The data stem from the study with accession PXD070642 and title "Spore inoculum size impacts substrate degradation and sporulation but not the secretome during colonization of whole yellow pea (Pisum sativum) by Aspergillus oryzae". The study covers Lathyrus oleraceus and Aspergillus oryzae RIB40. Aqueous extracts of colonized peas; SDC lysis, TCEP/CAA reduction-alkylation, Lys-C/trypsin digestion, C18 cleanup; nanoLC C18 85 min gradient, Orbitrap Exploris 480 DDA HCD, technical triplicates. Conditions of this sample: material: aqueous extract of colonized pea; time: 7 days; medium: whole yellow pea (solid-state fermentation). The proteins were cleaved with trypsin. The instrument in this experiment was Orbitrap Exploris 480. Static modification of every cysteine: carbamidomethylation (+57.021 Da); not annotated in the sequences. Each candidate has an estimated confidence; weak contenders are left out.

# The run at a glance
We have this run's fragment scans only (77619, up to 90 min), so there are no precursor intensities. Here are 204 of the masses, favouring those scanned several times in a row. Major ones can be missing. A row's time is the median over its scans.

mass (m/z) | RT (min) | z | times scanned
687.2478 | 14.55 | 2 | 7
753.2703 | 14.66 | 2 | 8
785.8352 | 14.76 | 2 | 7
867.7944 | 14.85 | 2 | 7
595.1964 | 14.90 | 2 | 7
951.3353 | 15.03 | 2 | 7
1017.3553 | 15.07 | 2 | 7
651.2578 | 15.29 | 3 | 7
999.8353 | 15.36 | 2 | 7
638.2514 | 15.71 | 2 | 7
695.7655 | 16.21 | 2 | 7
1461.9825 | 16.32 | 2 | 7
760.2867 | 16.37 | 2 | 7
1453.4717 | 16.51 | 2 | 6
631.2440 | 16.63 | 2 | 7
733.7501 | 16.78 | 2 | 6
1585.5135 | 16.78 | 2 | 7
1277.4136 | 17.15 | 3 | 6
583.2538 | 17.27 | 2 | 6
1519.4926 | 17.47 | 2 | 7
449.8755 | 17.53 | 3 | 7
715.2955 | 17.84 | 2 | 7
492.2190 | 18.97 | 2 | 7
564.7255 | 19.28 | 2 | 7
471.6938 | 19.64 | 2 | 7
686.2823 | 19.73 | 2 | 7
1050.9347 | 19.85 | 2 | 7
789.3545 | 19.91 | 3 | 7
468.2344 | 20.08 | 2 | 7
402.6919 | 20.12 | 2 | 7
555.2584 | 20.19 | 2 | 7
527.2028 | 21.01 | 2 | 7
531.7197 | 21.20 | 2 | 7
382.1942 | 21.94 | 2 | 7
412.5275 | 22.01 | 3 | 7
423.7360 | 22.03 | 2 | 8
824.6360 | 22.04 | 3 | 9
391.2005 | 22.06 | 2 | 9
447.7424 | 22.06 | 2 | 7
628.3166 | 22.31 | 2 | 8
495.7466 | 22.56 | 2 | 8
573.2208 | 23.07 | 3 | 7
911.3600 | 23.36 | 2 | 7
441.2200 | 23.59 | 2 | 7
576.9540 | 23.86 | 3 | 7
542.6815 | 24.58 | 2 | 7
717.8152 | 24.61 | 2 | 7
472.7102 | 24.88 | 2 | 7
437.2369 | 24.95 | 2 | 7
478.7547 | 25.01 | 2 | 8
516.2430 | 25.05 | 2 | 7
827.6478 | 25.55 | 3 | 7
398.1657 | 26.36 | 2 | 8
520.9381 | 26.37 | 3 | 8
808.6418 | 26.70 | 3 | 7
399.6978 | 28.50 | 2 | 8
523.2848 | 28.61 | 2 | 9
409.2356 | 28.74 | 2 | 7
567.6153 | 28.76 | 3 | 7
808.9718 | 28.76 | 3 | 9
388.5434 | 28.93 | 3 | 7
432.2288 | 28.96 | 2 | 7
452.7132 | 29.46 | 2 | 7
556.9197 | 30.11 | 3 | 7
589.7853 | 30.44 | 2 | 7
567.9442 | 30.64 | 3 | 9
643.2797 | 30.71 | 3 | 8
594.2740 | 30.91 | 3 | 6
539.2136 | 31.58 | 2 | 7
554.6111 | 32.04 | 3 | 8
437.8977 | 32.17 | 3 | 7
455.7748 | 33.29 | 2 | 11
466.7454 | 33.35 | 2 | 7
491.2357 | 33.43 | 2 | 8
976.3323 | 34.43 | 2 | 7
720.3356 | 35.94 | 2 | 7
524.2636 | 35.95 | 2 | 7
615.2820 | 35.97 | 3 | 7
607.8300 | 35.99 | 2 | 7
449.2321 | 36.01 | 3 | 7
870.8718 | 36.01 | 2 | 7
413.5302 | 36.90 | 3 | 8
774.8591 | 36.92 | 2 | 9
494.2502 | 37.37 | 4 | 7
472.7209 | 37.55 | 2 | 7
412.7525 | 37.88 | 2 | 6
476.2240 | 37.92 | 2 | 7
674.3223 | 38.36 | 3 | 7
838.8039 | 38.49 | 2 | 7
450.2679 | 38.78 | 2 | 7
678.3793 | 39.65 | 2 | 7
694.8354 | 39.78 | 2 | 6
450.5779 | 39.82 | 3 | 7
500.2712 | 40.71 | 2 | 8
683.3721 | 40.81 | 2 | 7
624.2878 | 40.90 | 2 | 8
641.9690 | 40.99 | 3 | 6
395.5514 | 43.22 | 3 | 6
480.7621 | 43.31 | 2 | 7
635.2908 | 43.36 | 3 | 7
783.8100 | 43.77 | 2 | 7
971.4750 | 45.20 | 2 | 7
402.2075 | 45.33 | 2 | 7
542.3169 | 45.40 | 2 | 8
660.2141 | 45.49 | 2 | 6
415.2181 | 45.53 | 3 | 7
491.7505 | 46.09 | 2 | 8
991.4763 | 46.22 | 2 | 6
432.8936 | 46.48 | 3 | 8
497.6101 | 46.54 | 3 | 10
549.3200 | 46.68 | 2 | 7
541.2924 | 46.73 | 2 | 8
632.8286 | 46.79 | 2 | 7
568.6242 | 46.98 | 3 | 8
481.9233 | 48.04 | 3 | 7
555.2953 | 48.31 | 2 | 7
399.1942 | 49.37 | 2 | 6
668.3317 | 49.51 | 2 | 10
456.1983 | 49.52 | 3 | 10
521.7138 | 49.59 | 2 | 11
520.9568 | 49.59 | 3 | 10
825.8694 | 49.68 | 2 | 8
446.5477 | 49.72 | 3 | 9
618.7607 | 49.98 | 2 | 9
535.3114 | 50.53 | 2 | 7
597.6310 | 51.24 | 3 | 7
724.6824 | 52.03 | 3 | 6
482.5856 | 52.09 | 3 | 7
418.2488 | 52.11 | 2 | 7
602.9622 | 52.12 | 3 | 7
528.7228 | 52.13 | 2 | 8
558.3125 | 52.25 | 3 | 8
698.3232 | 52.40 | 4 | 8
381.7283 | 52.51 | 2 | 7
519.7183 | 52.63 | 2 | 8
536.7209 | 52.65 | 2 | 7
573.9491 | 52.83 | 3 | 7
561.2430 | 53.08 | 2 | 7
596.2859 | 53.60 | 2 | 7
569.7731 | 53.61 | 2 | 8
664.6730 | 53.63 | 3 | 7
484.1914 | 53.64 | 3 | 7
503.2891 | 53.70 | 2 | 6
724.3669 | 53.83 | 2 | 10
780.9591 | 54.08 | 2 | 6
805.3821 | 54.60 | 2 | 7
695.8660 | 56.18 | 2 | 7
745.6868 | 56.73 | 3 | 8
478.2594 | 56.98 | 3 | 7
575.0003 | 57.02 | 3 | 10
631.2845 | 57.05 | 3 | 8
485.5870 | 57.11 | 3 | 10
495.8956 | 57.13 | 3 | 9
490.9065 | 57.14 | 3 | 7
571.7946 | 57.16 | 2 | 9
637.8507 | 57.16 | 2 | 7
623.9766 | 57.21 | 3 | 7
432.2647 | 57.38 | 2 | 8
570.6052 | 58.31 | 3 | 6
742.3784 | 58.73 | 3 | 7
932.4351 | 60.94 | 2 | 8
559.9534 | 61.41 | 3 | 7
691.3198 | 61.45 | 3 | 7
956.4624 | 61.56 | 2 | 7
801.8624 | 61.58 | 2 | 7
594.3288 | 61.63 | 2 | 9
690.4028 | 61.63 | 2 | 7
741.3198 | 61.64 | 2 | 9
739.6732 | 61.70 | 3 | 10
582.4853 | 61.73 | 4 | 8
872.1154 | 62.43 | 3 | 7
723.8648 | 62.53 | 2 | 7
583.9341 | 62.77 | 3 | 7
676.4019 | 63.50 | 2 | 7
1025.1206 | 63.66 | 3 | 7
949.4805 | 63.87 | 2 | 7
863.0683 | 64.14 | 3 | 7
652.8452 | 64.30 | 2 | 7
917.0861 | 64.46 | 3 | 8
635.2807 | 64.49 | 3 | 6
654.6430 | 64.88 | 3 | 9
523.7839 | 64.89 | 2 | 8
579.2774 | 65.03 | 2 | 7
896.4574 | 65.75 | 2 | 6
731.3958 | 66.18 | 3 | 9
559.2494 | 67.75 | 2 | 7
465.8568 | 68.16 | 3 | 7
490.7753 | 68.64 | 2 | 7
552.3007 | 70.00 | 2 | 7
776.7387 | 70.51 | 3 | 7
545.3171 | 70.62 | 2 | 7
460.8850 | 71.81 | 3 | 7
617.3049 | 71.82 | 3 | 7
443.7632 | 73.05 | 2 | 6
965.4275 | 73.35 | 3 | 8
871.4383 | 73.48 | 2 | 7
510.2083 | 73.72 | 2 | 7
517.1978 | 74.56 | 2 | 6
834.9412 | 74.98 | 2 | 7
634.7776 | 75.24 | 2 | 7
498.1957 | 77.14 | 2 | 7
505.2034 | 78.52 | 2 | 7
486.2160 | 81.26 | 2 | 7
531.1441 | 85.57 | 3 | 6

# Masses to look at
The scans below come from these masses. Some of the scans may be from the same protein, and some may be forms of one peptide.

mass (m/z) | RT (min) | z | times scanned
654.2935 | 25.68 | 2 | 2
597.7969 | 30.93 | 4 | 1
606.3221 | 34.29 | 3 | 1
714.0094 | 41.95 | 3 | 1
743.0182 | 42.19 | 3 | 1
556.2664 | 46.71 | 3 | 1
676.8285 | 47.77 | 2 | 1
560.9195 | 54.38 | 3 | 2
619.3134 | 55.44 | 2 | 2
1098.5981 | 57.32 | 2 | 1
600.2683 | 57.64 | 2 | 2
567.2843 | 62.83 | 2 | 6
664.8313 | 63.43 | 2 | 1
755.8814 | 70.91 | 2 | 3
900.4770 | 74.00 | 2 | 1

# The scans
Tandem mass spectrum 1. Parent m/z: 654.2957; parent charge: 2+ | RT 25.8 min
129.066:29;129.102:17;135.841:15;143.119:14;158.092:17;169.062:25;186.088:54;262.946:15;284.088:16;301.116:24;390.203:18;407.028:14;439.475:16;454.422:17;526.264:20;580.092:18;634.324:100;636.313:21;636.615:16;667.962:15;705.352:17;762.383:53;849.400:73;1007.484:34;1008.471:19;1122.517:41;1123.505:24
Suggested sequence: GQDGTSGAPFNEK (0.99)
Source protein: Probable endo-1,3(4)-beta-glucanase AO090023000083 (AO090023000083, Q2UIE6)
Identified fragments: y3+ = 390.203; y5+ = 634.324; y6+ = 705.352; y7+ = 762.383; y10+ = 1007.484; y11+ = 1122.517; b2+ = 186.088; b3+ = 301.116; y1-H2O+ = 129.102; b2-NH3+ = 169.062; b3-NH3+ = 284.088; a2+ = 158.092; int GA = 129.066

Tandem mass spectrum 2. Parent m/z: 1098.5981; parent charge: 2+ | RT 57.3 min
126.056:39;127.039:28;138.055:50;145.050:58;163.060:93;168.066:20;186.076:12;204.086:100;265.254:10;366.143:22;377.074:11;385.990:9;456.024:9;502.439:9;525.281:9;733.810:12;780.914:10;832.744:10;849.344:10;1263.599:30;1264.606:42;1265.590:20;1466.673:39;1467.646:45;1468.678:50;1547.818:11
Suggested sequence: unknown

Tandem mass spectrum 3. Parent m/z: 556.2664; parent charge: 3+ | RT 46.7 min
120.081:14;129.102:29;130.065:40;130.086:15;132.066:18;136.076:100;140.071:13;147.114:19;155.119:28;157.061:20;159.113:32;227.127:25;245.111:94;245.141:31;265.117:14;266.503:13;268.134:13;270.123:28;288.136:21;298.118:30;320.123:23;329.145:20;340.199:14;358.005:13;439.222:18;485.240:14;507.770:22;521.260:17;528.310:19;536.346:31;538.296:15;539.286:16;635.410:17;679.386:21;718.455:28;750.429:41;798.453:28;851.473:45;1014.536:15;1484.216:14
Suggested sequence: EWSSYYTAGPHLAGK (0.90)
Source protein: DNA, SC003 (AO090003000972, Q2UK33)
Identified fragments: y1+ = 147.114; y7+ = 679.386; y7++ = 340.199; y8+ = 750.429; y9+ = 851.473; y10+ = 1014.536; y10++ = 507.770; y1-H2O+ = 129.102; y1-NH3+ = 130.086; b2-H2O+ = 298.118; a2+ = 288.136; immonium Y = 136.076

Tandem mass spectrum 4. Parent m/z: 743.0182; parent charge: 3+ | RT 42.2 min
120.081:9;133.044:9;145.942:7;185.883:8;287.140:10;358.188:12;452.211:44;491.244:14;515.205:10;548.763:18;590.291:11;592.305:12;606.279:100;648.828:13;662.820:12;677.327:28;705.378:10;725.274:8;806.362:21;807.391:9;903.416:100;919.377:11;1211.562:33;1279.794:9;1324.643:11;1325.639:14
Suggested sequence: SNRPHLFEDDLPESANTER (0.99)
Source protein: DNA, SC166 (AO090166000031, Q2U9S9)
Identified fragments: y5+ = 590.291; y6+ = 677.327; y7+ = 806.362; y8+ = 903.416; y8++ = 452.211; b3+ = 358.188; b5+ = 592.305; b6+ = 705.378; b8++ = 491.244; b9++ = 548.763; b10+ = 1211.562; b10++ = 606.279; b11+ = 1324.643; b11++ = 662.820; y2-NH3+ = 287.140; immonium F = 120.081; b11+ isotope = 1325.639

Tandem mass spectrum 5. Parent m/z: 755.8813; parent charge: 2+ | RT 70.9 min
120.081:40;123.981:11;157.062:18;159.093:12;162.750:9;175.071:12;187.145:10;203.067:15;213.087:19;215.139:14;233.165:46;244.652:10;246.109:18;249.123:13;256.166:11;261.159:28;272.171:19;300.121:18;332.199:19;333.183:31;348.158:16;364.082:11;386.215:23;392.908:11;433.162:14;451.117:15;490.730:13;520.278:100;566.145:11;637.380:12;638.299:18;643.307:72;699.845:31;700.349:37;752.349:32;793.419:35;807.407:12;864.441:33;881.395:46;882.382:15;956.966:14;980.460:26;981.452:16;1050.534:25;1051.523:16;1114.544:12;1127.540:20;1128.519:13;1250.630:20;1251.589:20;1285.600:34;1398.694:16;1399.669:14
Suggested sequence: IFAEWASSVPFEK (0.99)
Source protein: DNA, SC166 (AO090166000031, Q2U9S9)
Identified fragments: y4+ = 520.278; y7+ = 793.419; y8+ = 864.441; y9+ = 1050.534; y11+ = 1250.630; b2+ = 261.159; b3+ = 332.199; b6-H2O+ = 700.349; a2+ = 233.165; int ASS = 246.109; int FAE = 348.158; immonium F = 120.081; immonium W = 159.093

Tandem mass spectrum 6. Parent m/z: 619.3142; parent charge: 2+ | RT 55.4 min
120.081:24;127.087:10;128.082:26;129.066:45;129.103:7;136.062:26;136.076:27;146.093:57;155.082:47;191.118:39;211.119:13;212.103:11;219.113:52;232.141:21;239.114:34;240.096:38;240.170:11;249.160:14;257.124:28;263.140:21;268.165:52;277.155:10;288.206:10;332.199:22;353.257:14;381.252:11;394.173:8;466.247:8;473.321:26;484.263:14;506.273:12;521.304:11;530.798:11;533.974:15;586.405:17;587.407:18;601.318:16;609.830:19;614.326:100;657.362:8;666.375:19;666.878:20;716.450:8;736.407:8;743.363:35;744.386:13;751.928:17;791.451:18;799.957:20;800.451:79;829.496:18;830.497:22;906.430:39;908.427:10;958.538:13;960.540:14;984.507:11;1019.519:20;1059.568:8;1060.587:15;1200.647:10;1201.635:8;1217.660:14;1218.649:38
Suggested sequence: AFLYEPGLDGR (0.85) / something else (0.15)
Source protein: DNA, SC003 (AO090003000972, Q2UK33)
Identified fragments: y2+ = 232.141; y6+ = 614.326; y7+ = 743.363; y8+ = 906.430; y9+ = 1019.519; b2+ = 219.113; b3+ = 332.199; a2+ = 191.118; int PGL = 268.165; immonium F = 120.081; immonium Y = 136.076

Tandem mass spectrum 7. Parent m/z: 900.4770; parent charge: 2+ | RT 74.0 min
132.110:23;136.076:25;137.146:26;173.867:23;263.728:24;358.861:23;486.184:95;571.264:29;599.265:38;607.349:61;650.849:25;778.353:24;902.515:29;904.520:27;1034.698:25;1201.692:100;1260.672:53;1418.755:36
Suggested sequence: DPSDAIPSIPSIPISYK (0.90)
Source protein: DNA, SC003 (AO090003000972, Q2UK33)
Identified fragments: y5+ = 607.349; y8+ = 904.520; y11+ = 1201.692; b5+ = 486.184; b6+ = 599.265; immonium Y = 136.076

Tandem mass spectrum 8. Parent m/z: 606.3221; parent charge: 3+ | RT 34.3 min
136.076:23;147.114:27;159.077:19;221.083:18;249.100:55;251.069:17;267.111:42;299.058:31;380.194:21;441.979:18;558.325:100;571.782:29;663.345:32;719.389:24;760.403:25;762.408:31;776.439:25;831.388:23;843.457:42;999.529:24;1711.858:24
Suggested sequence: EHLISHTGVADVPTNVK (0.90)
Source protein: pectin lyase (AO090103000463, Q2TXY7)
Identified fragments: y1+ = 147.114; y5+ = 558.325; y8+ = 843.457; y10+ = 999.529; y14++ = 719.389; b2+ = 267.111; b3+ = 380.194; b2-H2O+ = 249.100; b11-H2O++ = 571.782; int TG = 159.077

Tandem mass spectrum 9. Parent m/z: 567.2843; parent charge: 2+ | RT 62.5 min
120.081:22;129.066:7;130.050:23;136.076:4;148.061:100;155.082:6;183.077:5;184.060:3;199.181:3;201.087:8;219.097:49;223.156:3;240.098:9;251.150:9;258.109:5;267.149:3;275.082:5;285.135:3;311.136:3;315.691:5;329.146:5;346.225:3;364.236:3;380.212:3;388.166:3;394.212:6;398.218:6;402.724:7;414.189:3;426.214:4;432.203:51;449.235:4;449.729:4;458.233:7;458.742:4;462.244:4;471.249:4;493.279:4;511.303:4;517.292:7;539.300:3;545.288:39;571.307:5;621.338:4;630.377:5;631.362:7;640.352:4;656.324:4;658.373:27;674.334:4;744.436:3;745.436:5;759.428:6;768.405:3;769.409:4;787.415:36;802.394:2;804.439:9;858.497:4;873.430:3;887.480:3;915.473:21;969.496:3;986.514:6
Suggested sequence: FFHLLEQAE (0.99)
Source protein: DNA, SC003 (AO090003001302, Q2UJA0)
Identified fragments: y1+ = 148.061; y2+ = 219.097; b3+ = 432.203; b4+ = 545.288; b5+ = 658.373; b6+ = 787.415; b6++ = 394.212; b7+ = 915.473; b8+ = 986.514; y1-H2O+ = 130.050; y2-H2O+ = 201.087; y3-H2O+ = 329.146; b3-H2O+ = 414.189; b6-H2O+ = 769.409; b7-H2O++ = 449.235; b7-NH3++ = 449.729; a2+ = 267.149; a4+ = 517.292; a5+ = 630.377; a7+ = 887.480; int HL-CO = 223.156; int EQ-H2O = 240.098; int HL = 251.150; int EQ = 258.109; int FH = 285.135; int HLL = 364.236; int FHL = 398.218; int HLLE = 493.279; int FHLL = 511.303; immonium F = 120.081

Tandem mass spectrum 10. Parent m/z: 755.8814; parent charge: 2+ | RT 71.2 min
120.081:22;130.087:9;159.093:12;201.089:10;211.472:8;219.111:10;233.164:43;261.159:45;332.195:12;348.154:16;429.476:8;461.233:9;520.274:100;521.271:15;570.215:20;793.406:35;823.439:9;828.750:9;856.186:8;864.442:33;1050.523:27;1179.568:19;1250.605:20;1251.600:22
Same precursor as scan 5 and at about the same time. Shared peaks include that scan's b2+, b3+, y4+, y7+, y8+, y9+ and y11+.
Suggested sequence: IFAEWASSVPFEK (0.99)
Source protein: DNA, SC166 (AO090166000031, Q2U9S9)
Identified fragments: y4+ = 520.274; y7+ = 793.406; y8+ = 864.442; y9+ = 1050.523; y10+ = 1179.568; y11+ = 1250.605; b2+ = 261.159; b3+ = 332.195; b4+ = 461.233; y1-NH3+ = 130.087; a2+ = 233.164; int FA = 219.111; int FAE = 348.154; immonium F = 120.081; immonium W = 159.093; y11+ isotope = 1251.600

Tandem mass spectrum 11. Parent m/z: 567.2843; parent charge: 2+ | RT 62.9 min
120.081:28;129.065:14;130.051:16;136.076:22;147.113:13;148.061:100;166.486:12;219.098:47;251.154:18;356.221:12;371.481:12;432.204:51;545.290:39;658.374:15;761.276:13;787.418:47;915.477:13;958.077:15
The same precursor as scan 9 and at about the same time. Shared peaks include that scan's b3+, b4+, b5+, b6+, b7+, y1+ and y2+.
Suggested sequence: FFHLLEQAE (0.99)
Source protein: DNA, SC003 (AO090003001302, Q2UJA0)
Identified fragments: y1+ = 148.061; y2+ = 219.098; b3+ = 432.204; b4+ = 545.290; b5+ = 658.374; b6+ = 787.418; b7+ = 915.477; y1-H2O+ = 130.051; int LLE = 356.221; immonium F = 120.081

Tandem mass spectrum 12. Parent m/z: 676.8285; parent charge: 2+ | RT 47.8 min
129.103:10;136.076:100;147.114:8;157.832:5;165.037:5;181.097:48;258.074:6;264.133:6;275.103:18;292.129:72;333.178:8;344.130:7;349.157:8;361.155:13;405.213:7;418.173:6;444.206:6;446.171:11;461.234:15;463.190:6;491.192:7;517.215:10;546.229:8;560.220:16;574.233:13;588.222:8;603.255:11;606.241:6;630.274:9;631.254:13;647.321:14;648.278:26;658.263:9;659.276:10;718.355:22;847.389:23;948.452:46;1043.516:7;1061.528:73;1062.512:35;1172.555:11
Suggested sequence: YQLTEAWQGEK (0.99)
Source protein: Probable endo-1,3(4)-beta-glucanase AO090023000083 (AO090023000083, Q2UIE6)
Identified fragments: y1+ = 147.114; y3+ = 333.178; y4+ = 461.234; y5+ = 647.321; y6+ = 718.355; y7+ = 847.389; y8+ = 948.452; y9+ = 1061.528; b2+ = 292.129; b3+ = 405.213; y1-H2O+ = 129.103; y4-NH3+ = 444.206; y9-H2O+ = 1043.516; y10-NH3+ = 1172.555; b2-NH3+ = 275.103; a2+ = 264.133; immonium Y = 136.076

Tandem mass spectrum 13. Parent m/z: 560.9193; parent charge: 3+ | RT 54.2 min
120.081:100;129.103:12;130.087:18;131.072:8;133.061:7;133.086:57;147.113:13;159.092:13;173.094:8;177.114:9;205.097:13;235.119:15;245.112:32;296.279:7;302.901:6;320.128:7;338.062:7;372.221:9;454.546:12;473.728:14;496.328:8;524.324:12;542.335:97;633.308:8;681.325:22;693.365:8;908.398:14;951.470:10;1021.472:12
Suggested sequence: FGDPGWLYHEACTK (0.90)
Source protein: DNA, SC003 (AO090003000972, Q2UK33)
Identified fragments: y1+ = 147.113; y7+ = 908.398; y8+ = 1021.472; y11++ = 681.325; b2+ = 205.097; b3+ = 320.128; y1-H2O+ = 129.103; y1-NH3+ = 130.087; immonium F = 120.081; immonium W = 159.092

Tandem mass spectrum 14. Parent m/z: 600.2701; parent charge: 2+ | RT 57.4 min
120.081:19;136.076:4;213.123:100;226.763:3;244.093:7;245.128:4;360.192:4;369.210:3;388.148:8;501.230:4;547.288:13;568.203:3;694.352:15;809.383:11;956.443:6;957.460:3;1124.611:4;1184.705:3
Suggested sequence: GGEFDFGSLDR (0.90)
Source protein: DNA, SC003 (AO090003000972, Q2UK33)
Identified fragments: y5+ = 547.288; y6+ = 694.352; y7+ = 809.383; y8+ = 956.443; b3+ = 244.093; immonium F = 120.081

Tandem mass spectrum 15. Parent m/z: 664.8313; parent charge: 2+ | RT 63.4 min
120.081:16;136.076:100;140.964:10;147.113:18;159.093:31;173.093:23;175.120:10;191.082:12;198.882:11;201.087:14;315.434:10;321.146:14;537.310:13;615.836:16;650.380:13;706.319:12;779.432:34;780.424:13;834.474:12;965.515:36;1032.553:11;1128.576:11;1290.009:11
Suggested sequence: EAYWEINYIK (0.99)
Source protein: Probable endo-1,3(4)-beta-glucanase AO090023000083 (AO090023000083, Q2UIE6)
Identified fragments: y1+ = 147.113; y4+ = 537.310; y5+ = 650.380; y6+ = 779.432; y7+ = 965.515; y8+ = 1128.576; b2+ = 201.087; a2+ = 173.093; immonium Y = 136.076; immonium W = 159.093

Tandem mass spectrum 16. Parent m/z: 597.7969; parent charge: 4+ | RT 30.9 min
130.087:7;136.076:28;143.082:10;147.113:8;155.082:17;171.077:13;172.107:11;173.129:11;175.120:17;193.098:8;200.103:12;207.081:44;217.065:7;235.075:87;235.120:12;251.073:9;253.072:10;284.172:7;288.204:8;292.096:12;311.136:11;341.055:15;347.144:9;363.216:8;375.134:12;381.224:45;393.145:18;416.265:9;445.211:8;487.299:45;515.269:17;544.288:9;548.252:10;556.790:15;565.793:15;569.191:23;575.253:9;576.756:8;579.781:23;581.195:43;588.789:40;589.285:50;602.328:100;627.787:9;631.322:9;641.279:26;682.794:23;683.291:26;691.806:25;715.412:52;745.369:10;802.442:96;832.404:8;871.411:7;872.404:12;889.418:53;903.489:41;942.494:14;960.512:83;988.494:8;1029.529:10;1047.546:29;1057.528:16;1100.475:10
Suggested sequence: not identified

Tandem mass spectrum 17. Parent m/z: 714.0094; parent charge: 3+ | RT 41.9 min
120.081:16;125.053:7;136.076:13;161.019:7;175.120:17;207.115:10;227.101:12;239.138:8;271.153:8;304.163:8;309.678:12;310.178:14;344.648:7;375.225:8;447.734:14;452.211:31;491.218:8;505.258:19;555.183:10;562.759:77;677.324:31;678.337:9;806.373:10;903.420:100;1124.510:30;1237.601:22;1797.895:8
Relative to scan 4, this peptide measures about 87.03 Da lighter. Recurring here: that scan's y6+, y7+, y8+ and y8++. Shifted by that mass, divided by the ion's charge: that scan's b8++ to 447.734 (b7++ here), b10++ to 562.759 (b9++ here), b11+ to 1237.601 (b10+ here).
Suggested sequence: NRPHLFEDDLPESANTER (0.99)
Source protein: DNA, SC166 (AO090166000031, Q2U9S9)
Identified fragments: y1+ = 175.120; y2+ = 304.163; y6+ = 677.324; y7+ = 806.373; y8+ = 903.420; y8++ = 452.211; b2+ = 271.153; b5++ = 309.678; b7++ = 447.734; b9+ = 1124.510; b9++ = 562.759; b10+ = 1237.601; int PE = 227.101; immonium F = 120.081

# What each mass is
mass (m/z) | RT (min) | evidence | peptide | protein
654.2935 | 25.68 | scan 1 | GQDGTSGAPFNEK | AO090023000083
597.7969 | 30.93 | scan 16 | no label | -
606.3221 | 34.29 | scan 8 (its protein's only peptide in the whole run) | EHLISHTGVADVPTNVK | pectin lyase (Q2TXY7) (rests on one peptide)
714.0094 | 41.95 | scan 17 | NRPHLFEDDLPESANTER | DNA, SC166 (Q2U9S9)
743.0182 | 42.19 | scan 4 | SNRPHLFEDDLPESANTER | DNA, SC166 (Q2U9S9)
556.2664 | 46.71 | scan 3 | EWSSYYTAGPHLAGK | DNA, SC003 (Q2UK33)
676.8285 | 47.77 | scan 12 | YQLTEAWQGEK | AO090023000083
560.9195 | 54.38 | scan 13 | FGDPGWLYHEACTK | DNA, SC003 (Q2UK33)
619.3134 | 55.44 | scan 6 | AFLYEPGLDGR | DNA, SC003 (Q2UK33)
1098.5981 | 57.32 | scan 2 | no label | -
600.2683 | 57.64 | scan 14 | GGEFDFGSLDR | DNA, SC003 (Q2UK33)
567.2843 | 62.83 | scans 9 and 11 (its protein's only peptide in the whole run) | FFHLLEQAE | DNA, SC003 (Q2UJA0) (rests on one peptide)
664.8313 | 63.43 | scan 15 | EAYWEINYIK | AO090023000083
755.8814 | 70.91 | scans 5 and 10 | IFAEWASSVPFEK | DNA, SC166 (Q2U9S9)
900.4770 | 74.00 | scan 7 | DPSDAIPSIPSIPISYK | DNA, SC003 (Q2UK33)

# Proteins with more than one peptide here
- Scans 1, 12 and 15: 3 peptides of Probable endo-1,3(4)-beta-glucanase AO090023000083 (AO090023000083, Q2UIE6). These scans cover residues 31-41, 197-209 and 314-323 of its 667 residues.
- Scans 3, 6, 7, 13 and 14: 5 peptides of DNA, SC003 (AO090003000972, Q2UK33). These scans cover residues 101-115, 315-331, 584-597, 639-649 and 704-714 of its 769 residues.
- Scans 4, 5, 10 and 17: 3 peptides of DNA, SC166 (AO090166000031, Q2U9S9). These scans cover residues 6-24 and 26-38 of its 108 residues.